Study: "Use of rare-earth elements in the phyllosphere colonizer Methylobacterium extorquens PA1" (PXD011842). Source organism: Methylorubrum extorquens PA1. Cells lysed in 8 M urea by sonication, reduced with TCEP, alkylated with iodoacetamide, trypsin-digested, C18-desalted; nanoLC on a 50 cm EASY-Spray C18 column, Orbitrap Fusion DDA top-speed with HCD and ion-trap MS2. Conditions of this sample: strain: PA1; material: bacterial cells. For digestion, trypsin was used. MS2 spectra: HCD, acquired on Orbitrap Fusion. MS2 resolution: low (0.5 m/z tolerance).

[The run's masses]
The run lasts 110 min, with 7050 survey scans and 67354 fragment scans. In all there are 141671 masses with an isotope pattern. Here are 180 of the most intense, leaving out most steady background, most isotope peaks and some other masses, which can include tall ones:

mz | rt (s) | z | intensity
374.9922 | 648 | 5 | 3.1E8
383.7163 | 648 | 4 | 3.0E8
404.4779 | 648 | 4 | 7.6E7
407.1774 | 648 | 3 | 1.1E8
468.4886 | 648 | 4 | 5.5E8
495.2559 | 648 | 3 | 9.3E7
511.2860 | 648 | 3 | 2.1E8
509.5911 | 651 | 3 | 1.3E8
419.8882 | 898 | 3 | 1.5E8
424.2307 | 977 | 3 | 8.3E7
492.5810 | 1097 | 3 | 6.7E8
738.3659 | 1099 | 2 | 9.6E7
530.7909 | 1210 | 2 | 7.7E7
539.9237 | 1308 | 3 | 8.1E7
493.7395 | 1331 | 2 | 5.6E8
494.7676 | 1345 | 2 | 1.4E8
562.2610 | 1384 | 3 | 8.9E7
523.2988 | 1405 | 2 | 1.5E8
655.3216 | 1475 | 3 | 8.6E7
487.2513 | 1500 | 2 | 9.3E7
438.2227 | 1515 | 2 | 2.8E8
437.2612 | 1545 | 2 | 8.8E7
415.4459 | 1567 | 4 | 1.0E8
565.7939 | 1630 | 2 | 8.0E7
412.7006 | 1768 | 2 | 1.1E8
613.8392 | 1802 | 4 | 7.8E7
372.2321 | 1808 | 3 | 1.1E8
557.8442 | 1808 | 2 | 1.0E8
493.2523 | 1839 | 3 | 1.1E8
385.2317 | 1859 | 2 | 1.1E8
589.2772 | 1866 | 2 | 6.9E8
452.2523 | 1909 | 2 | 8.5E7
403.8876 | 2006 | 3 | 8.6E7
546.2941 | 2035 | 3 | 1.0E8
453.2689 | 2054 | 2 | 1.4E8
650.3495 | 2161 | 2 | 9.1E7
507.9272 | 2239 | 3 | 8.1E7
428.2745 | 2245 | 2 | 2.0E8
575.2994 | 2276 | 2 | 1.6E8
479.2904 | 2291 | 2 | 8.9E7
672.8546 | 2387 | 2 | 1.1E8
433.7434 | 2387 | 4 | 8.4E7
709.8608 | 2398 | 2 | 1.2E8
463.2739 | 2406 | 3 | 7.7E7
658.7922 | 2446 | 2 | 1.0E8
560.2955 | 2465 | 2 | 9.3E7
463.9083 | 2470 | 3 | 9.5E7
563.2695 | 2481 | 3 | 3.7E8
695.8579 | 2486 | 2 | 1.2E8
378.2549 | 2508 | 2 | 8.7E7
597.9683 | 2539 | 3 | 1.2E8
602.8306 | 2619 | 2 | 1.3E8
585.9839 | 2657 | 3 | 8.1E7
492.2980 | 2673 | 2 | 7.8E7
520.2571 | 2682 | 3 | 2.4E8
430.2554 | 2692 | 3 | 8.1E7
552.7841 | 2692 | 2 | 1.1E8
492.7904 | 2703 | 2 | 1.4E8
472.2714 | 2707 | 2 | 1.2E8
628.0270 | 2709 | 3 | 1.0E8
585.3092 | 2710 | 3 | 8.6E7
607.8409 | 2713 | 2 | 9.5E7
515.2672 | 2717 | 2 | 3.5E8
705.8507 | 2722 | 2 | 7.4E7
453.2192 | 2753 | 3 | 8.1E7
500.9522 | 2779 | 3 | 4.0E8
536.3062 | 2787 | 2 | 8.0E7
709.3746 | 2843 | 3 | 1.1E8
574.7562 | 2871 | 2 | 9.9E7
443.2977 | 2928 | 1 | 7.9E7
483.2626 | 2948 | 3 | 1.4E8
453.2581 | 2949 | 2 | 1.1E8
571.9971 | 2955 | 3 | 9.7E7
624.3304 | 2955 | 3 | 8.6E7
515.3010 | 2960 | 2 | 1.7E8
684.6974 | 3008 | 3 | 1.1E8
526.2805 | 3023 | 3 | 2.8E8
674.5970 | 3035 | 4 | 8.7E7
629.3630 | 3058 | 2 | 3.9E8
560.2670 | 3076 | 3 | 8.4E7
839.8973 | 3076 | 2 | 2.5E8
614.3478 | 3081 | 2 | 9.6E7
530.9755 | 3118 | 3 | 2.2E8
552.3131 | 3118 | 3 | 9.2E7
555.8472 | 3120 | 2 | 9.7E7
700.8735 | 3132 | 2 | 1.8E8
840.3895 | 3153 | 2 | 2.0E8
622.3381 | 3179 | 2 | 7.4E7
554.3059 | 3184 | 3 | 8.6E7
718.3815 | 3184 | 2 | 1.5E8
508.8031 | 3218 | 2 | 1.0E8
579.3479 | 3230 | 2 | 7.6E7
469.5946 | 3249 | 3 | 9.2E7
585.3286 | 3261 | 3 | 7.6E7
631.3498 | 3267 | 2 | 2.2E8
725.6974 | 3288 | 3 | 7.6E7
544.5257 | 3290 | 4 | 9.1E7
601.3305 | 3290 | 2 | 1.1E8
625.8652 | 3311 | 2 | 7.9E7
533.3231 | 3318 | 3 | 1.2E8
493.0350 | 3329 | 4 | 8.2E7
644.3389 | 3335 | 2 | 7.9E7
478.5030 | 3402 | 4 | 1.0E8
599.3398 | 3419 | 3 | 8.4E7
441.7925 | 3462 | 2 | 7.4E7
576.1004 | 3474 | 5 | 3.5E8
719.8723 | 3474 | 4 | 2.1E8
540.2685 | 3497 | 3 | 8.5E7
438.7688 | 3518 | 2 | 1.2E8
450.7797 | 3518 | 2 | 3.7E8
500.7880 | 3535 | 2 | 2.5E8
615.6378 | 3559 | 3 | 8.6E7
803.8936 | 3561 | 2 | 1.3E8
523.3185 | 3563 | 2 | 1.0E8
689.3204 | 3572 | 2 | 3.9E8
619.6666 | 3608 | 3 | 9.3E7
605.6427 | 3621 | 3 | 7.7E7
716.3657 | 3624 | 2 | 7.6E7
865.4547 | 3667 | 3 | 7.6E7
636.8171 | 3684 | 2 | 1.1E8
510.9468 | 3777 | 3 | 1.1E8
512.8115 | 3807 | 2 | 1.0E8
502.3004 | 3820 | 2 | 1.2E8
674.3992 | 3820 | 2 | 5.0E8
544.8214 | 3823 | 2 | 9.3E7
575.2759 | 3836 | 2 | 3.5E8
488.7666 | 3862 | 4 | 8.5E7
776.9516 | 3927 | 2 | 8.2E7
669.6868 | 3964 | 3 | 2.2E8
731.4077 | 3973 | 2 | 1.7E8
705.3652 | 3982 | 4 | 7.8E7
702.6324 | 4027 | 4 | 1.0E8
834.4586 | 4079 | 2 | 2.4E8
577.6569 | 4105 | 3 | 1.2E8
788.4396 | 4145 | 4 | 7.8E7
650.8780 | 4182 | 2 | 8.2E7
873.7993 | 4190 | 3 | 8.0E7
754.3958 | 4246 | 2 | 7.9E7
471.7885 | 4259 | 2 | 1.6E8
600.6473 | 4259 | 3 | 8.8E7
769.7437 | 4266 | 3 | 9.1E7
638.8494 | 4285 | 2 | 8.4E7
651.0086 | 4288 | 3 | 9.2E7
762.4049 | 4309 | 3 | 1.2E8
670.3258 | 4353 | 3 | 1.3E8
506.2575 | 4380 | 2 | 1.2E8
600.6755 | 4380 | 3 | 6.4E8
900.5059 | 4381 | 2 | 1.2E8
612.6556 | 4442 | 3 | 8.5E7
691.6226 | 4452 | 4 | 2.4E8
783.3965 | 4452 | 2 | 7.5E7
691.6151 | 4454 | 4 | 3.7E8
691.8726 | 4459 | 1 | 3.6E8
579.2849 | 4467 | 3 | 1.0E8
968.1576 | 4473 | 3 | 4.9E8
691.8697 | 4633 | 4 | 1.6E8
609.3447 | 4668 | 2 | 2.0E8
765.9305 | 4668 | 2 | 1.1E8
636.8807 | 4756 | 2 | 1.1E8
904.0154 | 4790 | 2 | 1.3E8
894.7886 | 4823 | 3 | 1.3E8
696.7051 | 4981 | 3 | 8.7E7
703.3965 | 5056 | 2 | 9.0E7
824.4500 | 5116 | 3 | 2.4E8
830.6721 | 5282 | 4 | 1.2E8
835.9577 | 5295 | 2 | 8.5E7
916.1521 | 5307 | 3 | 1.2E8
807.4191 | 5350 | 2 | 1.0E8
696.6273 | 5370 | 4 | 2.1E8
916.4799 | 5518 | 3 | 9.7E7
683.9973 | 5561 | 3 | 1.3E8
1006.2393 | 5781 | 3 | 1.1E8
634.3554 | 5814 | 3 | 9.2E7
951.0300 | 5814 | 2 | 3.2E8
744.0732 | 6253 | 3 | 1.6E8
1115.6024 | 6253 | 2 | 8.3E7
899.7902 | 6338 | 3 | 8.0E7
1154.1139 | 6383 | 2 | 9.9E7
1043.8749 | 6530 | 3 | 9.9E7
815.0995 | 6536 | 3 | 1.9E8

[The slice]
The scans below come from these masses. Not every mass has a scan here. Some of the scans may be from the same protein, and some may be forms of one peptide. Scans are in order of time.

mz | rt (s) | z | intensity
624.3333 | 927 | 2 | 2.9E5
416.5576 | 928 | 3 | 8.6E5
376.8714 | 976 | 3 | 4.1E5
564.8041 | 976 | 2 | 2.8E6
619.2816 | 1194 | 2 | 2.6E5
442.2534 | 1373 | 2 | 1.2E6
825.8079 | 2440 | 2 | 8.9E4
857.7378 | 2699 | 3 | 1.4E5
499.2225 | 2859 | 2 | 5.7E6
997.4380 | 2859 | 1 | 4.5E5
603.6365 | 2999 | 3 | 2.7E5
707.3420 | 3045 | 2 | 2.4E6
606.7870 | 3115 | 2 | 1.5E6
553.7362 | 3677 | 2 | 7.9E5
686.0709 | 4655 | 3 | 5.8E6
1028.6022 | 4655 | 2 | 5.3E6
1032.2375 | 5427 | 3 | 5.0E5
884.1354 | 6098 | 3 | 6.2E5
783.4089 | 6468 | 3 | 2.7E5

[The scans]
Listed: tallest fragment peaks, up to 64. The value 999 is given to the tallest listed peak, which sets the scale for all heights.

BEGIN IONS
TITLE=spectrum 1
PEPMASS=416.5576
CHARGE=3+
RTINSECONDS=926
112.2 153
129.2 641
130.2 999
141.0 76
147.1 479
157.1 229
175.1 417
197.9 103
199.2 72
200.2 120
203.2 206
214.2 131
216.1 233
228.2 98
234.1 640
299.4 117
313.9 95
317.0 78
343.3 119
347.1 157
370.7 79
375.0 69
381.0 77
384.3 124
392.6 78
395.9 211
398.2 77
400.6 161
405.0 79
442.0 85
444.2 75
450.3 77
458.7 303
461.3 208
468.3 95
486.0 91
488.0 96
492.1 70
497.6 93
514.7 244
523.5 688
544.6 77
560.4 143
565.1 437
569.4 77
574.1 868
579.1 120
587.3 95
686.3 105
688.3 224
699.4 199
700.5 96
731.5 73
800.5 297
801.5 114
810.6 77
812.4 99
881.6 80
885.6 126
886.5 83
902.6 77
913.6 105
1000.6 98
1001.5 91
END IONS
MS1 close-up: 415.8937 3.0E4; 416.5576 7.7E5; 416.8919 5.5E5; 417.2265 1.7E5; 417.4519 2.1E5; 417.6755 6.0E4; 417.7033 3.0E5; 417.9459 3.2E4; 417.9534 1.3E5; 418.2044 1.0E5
Ion assignments: 147.1 is y1+; 234.1 is y2+; 347.1 is y3+; 461.3 is y4+; 560.4 is y5+; 458.7 is y8++; 523.5 is y9++; 574.1 is y10++; 203.2 is b2+; 688.3 is b6+; 129.2 is y1-H2O+; 216.1 is y2-H2O+; 444.2 is y4-NH3+; 175.1 is a2+
Call: TTERAEVNLSK
Estimated probability: 99%
From: Cation/acetate symporter ActP (KEC54_14490, A0AAX3W925, Methylorubrum extorquens)

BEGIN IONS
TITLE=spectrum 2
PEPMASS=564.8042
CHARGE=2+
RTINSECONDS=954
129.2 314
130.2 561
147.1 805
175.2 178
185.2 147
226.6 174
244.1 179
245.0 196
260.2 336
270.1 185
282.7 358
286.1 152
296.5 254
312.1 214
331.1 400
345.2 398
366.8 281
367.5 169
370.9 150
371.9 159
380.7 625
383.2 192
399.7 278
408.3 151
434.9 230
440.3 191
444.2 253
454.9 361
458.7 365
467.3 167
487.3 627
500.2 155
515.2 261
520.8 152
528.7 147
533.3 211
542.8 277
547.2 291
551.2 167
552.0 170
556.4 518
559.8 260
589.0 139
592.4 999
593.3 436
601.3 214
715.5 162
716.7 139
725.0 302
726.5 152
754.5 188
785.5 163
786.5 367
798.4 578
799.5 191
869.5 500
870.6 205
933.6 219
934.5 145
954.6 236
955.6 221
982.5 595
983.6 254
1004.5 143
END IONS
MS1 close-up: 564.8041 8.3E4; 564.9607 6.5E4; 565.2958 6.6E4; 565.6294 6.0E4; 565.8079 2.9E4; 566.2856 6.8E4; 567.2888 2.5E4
Ion assignments: 147.1 is y1+; 260.2 is y2+; 331.1 is y3+; 487.3 is b5+; 798.4 is b8+; 869.5 is b9+; 982.5 is b10+; 754.5 is y7-NH3+; 129.2 is a1+; 954.6 is a10+ or y10-H2O+; 799.5 is b8+ isotope; 870.6 is b9+ isotope; 983.6 is b10+ isotope
Call: RGGSEPVDAIK
Estimated probability: 95%
From: YgiQ family radical SAM protein (BK022_08585, A0A1S1P1X2, Methylorubrum extorquens)

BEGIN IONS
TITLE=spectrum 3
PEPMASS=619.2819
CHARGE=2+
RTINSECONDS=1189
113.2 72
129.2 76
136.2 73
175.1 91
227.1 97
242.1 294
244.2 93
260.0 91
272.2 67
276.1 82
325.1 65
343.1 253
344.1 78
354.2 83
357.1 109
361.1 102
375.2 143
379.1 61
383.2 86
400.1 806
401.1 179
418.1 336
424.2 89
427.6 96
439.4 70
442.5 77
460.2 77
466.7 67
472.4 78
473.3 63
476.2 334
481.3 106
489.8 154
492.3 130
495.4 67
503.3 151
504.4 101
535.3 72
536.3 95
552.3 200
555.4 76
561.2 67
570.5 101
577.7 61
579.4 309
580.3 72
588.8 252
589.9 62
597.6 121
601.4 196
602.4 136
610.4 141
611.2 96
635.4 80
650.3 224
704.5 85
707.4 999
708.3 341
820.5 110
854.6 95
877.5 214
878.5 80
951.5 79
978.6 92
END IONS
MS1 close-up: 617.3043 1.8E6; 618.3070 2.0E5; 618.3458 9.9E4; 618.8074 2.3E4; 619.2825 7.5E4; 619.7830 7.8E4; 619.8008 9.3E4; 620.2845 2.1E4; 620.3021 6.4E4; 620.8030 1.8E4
Ion assignments: 227.1 is y2+; 492.3 is y5+; 579.4 is y6+; 650.3 is y7+; 707.4 is y8+; 354.2 is y8++; 820.5 is y9+; 877.5 is y10+; 439.4 is y10++; 978.6 is y11+; 489.8 is y11++; 260.0 is b2+; 361.1 is b3+; 418.1 is b4+; 561.2 is y6-H2O+; 242.1 is b2-H2O+; 343.1 is b3-H2O+; 400.1 is b4-H2O+; 503.3 is a5+; 610.4 is prec-H2O++; 401.1 is b4-H2O+ isotope; 580.3 is y6+ isotope; 708.3 is y8+ isotope; 878.5 is y10+ isotope
Call: (carb)-SETGIGASGAHAH
Estimated probability: 90%
From: Cation/acetate symporter ActP (KEC54_14490, A0AAX3W925, Methylorubrum extorquens)

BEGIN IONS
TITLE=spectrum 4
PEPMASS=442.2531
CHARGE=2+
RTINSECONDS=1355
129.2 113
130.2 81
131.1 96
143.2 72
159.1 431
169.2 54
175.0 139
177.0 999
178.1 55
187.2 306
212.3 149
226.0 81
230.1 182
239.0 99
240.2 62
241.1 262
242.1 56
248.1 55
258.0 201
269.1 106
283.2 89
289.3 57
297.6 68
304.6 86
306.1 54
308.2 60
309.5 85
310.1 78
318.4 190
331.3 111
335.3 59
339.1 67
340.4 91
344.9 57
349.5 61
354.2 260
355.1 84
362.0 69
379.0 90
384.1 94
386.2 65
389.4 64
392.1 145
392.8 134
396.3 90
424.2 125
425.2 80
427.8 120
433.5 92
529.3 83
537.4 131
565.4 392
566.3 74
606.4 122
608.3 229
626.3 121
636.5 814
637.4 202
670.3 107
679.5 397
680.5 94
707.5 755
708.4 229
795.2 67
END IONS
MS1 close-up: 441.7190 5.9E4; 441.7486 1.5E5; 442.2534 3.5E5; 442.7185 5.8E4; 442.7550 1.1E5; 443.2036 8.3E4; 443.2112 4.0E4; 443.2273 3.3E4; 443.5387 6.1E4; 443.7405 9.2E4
Ion assignments: 177.0 is y2+; 248.1 is y3+; 529.3 is y6+; 626.3 is y7+; 258.0 is b2+; 565.4 is b5+; 636.5 is b6+; 707.5 is b7+; 159.1 is y2-H2O+; 241.1 is b2-NH3+; 230.1 is a2+ or y3-H2O+; 608.3 is y7-H2O+ or a6+; 433.5 is prec-H2O++; 566.3 is b5+ isotope; 637.4 is b6+ isotope; 708.4 is b7+ isotope
Call: TRPPLAASA
Estimated probability: 98%
From: Urease accessory protein UreG 2 (ureG2, A9W297, Methylorubrum extorquens)

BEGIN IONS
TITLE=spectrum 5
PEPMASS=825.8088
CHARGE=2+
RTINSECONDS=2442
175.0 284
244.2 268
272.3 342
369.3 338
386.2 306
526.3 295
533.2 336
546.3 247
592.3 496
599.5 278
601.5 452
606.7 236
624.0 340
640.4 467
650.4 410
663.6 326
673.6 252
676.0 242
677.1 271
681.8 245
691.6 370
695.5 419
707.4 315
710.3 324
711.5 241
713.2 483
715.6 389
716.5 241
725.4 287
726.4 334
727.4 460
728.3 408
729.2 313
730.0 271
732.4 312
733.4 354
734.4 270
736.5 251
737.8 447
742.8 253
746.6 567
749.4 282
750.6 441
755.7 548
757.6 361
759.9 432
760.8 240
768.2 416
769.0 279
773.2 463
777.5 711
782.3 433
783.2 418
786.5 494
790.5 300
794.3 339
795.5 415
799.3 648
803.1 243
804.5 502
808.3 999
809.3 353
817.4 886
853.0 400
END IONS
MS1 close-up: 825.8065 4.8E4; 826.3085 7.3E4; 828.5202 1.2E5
Ion assignments: nothing assigned
Call: unidentified

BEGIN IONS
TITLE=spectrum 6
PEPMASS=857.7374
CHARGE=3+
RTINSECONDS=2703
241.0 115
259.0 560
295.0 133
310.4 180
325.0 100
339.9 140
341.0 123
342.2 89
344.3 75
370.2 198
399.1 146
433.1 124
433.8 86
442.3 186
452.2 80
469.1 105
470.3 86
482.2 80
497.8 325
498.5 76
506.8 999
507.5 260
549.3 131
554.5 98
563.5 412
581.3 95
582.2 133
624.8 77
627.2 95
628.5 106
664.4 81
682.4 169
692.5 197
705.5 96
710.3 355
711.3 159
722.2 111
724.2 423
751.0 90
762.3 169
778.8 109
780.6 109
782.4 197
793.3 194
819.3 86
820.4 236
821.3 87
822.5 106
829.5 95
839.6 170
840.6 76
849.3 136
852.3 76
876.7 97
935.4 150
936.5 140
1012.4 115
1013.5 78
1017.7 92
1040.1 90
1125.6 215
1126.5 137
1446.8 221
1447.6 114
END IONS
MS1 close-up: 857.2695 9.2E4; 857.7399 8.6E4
Ion assignments: 259.0 is y5++; 820.4 is y8+; 935.4 is y9+; 582.2 is y11++; 1446.8 is y14+; 724.2 is y14++; 780.6 is y15++; 482.2 is b4+; 310.4 is b5++; 782.4 is b6+; 442.3 is b7++; 1012.4 is b8+; 506.8 is b8++; 1125.6 is b9+; 563.5 is b9++; 762.3 is b13++; 876.7 is b15++; 497.8 is b8-H2O++; 821.3 is y8+ isotope; 1013.5 is b8+ isotope; 1126.5 is b9+ isotope; 1447.6 is y14+ isotope
Call: RVPEHYTELPADDLDSTDEAAAR
Estimated probability: 99%
From: YgiQ family radical SAM protein (BK022_08585, A0A1S1P1X2, Methylorubrum extorquens)

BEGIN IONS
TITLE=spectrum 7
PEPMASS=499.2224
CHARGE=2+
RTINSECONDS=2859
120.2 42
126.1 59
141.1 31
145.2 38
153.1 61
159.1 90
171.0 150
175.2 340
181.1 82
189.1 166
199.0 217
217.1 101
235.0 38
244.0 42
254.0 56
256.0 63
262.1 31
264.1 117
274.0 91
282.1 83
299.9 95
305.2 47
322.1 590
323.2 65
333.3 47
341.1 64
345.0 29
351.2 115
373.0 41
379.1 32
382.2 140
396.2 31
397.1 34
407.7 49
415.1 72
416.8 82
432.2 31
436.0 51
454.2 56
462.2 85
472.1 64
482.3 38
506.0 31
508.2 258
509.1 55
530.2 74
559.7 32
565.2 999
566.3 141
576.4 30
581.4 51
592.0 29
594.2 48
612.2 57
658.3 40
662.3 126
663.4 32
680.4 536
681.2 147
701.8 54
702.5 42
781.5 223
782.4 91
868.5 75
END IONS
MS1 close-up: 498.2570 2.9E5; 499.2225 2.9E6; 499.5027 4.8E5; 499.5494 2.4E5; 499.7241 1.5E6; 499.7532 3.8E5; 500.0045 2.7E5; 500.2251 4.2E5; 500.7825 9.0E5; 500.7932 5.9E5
Ion assignments: 175.2 is y1+; 322.1 is y2+; 508.2 is y3+; 565.2 is y4+; 680.4 is y5+; 781.5 is y6+; 868.5 is y7+; 217.1 is b2+; 305.2 is y2-NH3+; 662.3 is y5-H2O+; 382.2 is y6-H2O++; 199.0 is b2-H2O+; 472.1 is b5-H2O+; 658.3 is b6-H2O+; 189.1 is a2+; 462.2 is a5+; 120.2 is imm. F; 159.1 is imm. W; 509.1 is y3+ isotope; 566.3 is y4+ isotope; 681.2 is y5+ isotope; 782.4 is y6+ isotope
Call: ESTDGWFR
Estimated probability: 99%
From: CoxB-like protein (TK0001_1603, A0A2N9ALJ1, Methylorubrum extorquens)

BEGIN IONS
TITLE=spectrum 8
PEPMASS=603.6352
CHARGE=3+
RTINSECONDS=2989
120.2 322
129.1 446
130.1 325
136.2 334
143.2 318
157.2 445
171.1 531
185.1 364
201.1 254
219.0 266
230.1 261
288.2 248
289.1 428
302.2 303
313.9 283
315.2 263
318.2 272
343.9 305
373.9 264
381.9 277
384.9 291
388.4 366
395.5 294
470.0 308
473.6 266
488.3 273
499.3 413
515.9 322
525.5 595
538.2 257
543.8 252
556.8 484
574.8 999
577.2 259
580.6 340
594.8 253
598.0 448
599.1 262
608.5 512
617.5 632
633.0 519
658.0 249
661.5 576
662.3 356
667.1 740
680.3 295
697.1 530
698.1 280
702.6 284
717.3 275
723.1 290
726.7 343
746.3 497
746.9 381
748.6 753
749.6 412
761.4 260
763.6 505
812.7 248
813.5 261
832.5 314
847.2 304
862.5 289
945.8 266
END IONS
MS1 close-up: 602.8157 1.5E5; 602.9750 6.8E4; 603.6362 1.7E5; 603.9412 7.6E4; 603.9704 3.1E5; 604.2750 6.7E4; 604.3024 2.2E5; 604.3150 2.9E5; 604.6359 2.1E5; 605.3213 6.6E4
Ion assignments: 289.1 is y3+; 388.4 is y4+; 525.5 is y5+; 763.6 is y7+; 862.5 is y8+; 488.3 is y9++; 617.5 is y11++; 667.1 is y12++; 748.6 is y13++; 185.1 is b2+; 658.0 is y12-H2O++; 702.6 is b12-H2O++; 157.2 is a2+ or y1-H2O+; 598.0 is prec-H2O+++; 136.2 is imm. Y
Call: SPEYVEELVTHHVGGR
Estimated probability: 99%
From: YgiQ family radical SAM protein (BK022_08585, A0A1S1P1X2, Methylorubrum extorquens)

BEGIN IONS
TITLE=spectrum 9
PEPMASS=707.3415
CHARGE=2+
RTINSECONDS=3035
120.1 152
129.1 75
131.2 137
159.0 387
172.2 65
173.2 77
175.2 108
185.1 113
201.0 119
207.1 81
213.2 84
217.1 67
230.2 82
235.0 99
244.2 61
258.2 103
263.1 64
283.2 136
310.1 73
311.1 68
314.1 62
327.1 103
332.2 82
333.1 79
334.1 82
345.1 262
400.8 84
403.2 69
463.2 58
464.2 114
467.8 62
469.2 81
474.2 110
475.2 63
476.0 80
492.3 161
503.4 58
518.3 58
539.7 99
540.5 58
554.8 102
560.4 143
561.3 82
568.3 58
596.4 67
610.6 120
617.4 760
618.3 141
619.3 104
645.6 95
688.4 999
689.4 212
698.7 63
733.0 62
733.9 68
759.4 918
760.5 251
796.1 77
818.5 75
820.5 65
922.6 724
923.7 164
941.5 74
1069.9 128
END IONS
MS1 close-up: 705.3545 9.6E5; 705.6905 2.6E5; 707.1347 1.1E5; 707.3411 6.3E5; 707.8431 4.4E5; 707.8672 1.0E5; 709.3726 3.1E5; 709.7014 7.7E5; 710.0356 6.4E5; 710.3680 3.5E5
Ion assignments: 175.2 is y1+; 503.4 is y5+; 560.4 is y6+; 617.4 is y7+; 688.4 is y8+; 759.4 is y9+; 922.6 is y10+; 159.0 is b2+; 230.2 is b3+; 492.3 is b5+; 213.2 is b3-NH3+; 327.1 is b4-H2O+; 474.2 is b5-H2O+; 131.2 is a2+; 464.2 is a5+; 345.1 is b4+ or y8++; 120.1 is imm. F; 618.3 is y7+ isotope; 689.4 is y8+ isotope; 760.5 is y9+ isotope; 923.7 is y10+ isotope
Call: SAADFYAAGGGISAR
Estimated probability: 99%
From: Cation/acetate symporter ActP (KEC54_14490, A0AAX3W925, Methylorubrum extorquens)

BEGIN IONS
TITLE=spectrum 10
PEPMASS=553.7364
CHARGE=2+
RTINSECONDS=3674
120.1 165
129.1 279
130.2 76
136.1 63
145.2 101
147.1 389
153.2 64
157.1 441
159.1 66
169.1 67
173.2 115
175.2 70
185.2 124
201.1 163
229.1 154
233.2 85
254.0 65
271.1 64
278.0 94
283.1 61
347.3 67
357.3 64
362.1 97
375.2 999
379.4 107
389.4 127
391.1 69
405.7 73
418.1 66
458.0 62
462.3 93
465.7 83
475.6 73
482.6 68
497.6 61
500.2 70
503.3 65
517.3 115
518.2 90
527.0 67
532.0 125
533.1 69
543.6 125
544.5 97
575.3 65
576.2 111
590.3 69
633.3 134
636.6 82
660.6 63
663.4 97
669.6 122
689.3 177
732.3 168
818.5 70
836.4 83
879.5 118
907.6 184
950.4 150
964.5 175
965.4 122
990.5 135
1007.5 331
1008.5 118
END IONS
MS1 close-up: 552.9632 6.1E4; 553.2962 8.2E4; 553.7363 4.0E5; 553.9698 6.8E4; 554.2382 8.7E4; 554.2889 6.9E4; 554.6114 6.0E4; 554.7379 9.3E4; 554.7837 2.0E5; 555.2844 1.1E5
Ion assignments: nothing assigned
Call: unassigned

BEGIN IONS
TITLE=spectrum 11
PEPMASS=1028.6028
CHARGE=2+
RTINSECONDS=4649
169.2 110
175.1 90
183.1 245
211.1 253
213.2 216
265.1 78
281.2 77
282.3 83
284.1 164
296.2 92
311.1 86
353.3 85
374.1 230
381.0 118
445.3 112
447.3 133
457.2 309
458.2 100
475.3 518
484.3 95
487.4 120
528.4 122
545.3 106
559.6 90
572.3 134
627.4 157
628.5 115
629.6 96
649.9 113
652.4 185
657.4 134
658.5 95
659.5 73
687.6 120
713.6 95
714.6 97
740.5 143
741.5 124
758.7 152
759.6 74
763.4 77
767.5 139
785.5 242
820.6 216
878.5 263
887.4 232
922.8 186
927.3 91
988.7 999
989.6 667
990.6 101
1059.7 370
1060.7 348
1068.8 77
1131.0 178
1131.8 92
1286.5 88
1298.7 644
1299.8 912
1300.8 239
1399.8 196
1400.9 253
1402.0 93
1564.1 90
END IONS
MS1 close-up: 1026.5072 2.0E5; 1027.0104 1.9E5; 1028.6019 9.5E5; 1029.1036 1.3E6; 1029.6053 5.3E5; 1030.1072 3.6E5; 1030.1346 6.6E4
Ion assignments: 175.1 is y1+; 484.3 is y4+; 652.4 is y6+; 820.6 is y8+; 988.7 is y10+; 1059.7 is y11+; 1131.0 is y12+; 1298.7 is y14+; 649.9 is y14++; 1399.8 is y15+; 922.8 is y19++; 213.2 is b2+; 284.1 is b3+; 657.4 is b6+; 758.7 is b7+; 1068.8 is b11+; 740.5 is b7-H2O+; 353.3 is a4+; 759.6 is b7+ isotope; 989.6 is y10+ isotope; 1131.8 is y12+ isotope
Call: IVAPLYTPAAAPAPAPAPLVR
Estimated probability: 99%
From: CoxB-like protein (TK0001_1603, A0A2N9ALJ1, Methylorubrum extorquens)

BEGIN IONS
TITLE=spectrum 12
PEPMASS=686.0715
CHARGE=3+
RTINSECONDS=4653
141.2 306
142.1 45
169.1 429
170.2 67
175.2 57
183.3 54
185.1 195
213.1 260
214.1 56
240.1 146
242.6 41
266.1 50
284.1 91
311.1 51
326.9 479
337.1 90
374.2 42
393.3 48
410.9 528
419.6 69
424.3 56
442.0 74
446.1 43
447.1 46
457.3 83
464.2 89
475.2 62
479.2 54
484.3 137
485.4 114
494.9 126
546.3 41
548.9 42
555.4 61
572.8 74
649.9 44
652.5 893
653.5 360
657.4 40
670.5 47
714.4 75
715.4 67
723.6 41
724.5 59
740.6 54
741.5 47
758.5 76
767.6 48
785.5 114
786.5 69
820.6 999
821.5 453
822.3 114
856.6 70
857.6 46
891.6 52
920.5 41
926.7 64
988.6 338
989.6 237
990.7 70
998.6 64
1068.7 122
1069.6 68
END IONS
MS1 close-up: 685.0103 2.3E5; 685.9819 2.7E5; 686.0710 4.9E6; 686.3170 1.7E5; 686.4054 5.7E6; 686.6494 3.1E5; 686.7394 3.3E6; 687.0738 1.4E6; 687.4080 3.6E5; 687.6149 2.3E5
Same neutral mass as scan 11, at another charge and at about the same time. The peaks in common include that scan's b7+, b11+, y1+, y4+, y6+, y8+, y10+ and y14++.
Ion assignments: 175.2 is y1+; 484.3 is y4+; 555.4 is y5+; 652.5 is y6+; 326.9 is y6++; 723.6 is y7+; 820.6 is y8+; 410.9 is y8++; 891.6 is y9+; 988.6 is y10+; 494.9 is y10++; 649.9 is y14++; 213.1 is b2+; 657.4 is b6+; 758.5 is b7+; 926.7 is b9+; 1068.7 is b11+; 185.1 is a2+; 653.5 is y6+ isotope; 821.5 is y8+ isotope; 989.6 is y10+ isotope; 1069.6 is b11+ isotope
Call: IVAPLYTPAAAPAPAPAPLVR
Estimated probability: 99%
From: CoxB-like protein (TK0001_1603, A0A2N9ALJ1, Methylorubrum extorquens)

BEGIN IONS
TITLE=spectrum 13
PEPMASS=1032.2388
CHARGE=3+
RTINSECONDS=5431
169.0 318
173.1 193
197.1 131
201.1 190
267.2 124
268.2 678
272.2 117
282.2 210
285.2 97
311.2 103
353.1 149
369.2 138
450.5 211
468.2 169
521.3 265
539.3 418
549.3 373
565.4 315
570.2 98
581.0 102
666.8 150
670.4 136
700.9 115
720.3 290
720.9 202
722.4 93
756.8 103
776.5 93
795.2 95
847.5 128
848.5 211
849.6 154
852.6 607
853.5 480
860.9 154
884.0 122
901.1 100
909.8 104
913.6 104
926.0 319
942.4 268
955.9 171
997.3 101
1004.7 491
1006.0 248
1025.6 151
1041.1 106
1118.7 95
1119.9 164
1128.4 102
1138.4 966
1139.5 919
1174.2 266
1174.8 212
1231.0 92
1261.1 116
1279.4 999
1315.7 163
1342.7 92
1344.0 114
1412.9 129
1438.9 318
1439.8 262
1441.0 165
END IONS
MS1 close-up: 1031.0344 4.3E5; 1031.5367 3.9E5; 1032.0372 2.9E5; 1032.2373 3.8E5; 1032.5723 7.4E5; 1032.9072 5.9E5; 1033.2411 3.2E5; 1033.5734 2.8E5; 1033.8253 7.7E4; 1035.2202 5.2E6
Ion assignments: 197.1 is y3++; 847.5 is y7+; 1438.9 is y14+; 955.9 is y18++; 1004.7 is y19++; 670.4 is y19+++; 1138.4 is y22++; 909.8 is y27+++; 201.1 is b2+; 272.2 is b3+; 369.2 is b4+; 468.2 is b5+; 539.3 is b6+; 926.0 is b19++; 521.3 is b6-H2O+; 1342.7 is b28-H2O++; 173.1 is a2+; 1439.8 is y14+ isotope
Call: SLAPVAPLAPVAPLAC(cam)KPPPGTAAPFLPMSR
Estimated probability: 90%
From: YgiQ family radical SAM protein (BK022_08585, A0A1S1P1X2, Methylorubrum extorquens)

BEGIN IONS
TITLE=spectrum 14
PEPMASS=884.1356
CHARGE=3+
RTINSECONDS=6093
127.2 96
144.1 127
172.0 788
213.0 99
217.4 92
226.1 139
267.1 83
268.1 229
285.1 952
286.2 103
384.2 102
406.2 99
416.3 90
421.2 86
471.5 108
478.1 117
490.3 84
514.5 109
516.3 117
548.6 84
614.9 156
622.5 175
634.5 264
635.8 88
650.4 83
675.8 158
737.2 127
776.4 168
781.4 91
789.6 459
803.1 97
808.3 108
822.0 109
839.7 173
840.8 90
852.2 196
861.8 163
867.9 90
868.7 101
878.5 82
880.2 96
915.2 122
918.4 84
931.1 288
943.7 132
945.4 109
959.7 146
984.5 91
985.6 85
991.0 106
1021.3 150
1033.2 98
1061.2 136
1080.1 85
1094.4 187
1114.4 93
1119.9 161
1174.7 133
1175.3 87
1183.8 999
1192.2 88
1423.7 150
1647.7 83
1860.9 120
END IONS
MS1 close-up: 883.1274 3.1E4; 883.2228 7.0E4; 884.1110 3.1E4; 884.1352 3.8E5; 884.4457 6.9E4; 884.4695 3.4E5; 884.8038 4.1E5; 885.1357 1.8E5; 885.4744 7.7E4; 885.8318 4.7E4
Ion assignments: 776.4 is y7+; 1423.7 is y13+; 1860.9 is y17+; 931.1 is y17++; 959.7 is y18++; 1033.2 is y19++; 1183.8 is y22++; 789.6 is y22+++; 172.0 is b2+; 285.1 is b3+; 1114.4 is b11+; 1647.7 is b16+; 1174.7 is y22-H2O++; 267.1 is b3-H2O+; 268.1 is b3-NH3+; 421.2 is b5-H2O+; 144.1 is a2+
Call: NGIPGFFGPVQISDAFNLDLTATKK
Estimated probability: 90%
From: CoxB-like protein (TK0001_1603, A0A2N9ALJ1, Methylorubrum extorquens)

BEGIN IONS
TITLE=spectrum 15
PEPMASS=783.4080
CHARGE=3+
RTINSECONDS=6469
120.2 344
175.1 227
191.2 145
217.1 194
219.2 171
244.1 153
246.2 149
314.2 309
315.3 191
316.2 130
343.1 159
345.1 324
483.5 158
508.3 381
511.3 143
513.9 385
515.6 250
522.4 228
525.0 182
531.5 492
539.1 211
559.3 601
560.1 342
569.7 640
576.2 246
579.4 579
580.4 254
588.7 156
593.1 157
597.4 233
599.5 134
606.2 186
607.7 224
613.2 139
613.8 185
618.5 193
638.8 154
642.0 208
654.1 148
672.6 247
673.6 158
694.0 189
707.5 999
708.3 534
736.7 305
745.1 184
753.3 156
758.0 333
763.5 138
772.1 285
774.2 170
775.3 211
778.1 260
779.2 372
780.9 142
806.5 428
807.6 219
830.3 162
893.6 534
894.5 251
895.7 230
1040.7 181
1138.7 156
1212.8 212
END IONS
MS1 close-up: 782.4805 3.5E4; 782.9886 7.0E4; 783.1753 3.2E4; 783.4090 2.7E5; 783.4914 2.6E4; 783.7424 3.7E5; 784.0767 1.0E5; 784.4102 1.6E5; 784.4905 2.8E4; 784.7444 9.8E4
Ion assignments: 175.1 is y1+; 246.2 is y2+; 345.1 is y3+; 508.3 is y4+; 579.4 is y5+; 707.5 is y6+; 806.5 is y7+; 893.6 is y8+; 1040.7 is y9+; 219.2 is b2+; 559.3 is b6+; 672.6 is b7+; 606.2 is b12++; 772.1 is b15++; 314.2 is b3-H2O+; 191.2 is a2+; 120.2 is imm. F; 580.4 is y5+ isotope; 708.3 is y6+ isotope; 807.6 is y7+ isotope; 894.5 is y8+ isotope
Call: FALGGLIGYDFGPFSVQAYVAR
Estimated probability: 99%
From: CoxB-like protein (TK0001_1603, A0A2N9ALJ1, Methylorubrum extorquens)

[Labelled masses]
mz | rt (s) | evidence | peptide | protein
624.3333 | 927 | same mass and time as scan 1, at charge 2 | TTERAEVNLSK | Cation/acetate symporter ActP (A0AAX3W925)
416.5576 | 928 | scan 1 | TTERAEVNLSK | Cation/acetate symporter ActP (A0AAX3W925)
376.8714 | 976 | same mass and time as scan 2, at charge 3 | RGGSEPVDAIK | YgiQ family radical SAM protein (A0A1S1P1X2)
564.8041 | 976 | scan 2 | RGGSEPVDAIK | YgiQ family radical SAM protein (A0A1S1P1X2)
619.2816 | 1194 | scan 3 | (carb)-SETGIGASGAHAH | Cation/acetate symporter ActP (A0AAX3W925)
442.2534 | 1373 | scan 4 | TRPPLAASA | ureG2
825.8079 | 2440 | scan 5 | not assigned | -
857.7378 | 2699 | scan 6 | RVPEHYTELPADDLDSTDEAAAR | YgiQ family radical SAM protein (A0A1S1P1X2)
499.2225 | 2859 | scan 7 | ESTDGWFR | CoxB-like protein (A0A2N9ALJ1)
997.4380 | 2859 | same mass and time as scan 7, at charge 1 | ESTDGWFR | CoxB-like protein (A0A2N9ALJ1)
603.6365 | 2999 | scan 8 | SPEYVEELVTHHVGGR | YgiQ family radical SAM protein (A0A1S1P1X2)
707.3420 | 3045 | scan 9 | SAADFYAAGGGISAR | Cation/acetate symporter ActP (A0AAX3W925)
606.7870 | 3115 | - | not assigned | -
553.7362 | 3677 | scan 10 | not assigned | -
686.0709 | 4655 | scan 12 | IVAPLYTPAAAPAPAPAPLVR | CoxB-like protein (A0A2N9ALJ1)
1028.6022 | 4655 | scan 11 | IVAPLYTPAAAPAPAPAPLVR | CoxB-like protein (A0A2N9ALJ1)
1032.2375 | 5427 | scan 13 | SLAPVAPLAPVAPLAC(cam)KPPPGTAAPFLPMSR | YgiQ family radical SAM protein (A0A1S1P1X2)
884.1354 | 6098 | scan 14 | NGIPGFFGPVQISDAFNLDLTATKK | CoxB-like protein (A0A2N9ALJ1)
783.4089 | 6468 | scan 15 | FALGGLIGYDFGPFSVQAYVAR | CoxB-like protein (A0A2N9ALJ1)

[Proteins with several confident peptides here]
- Scans 1, 3 and 9: 3 peptides of Cation/acetate symporter ActP (KEC54_14490, A0AAX3W925, Methylorubrum extorquens). These scans cover residues 61-75, 408-418 and 549-561 of its 561 residues.
- Scans 2, 6, 8 and 13: 4 peptides of YgiQ family radical SAM protein (BK022_08585, A0A1S1P1X2, Methylorubrum extorquens). These scans cover residues 10-40, 234-256, 475-490 and 594-604 of its 688 residues.
- Scans 7, 11, 12, 14 and 15: 4 peptides of CoxB-like protein (TK0001_1603, A0A2N9ALJ1, Methylorubrum extorquens). These scans cover residues 208-232, 269-290 and 300-328 of its 330 residues.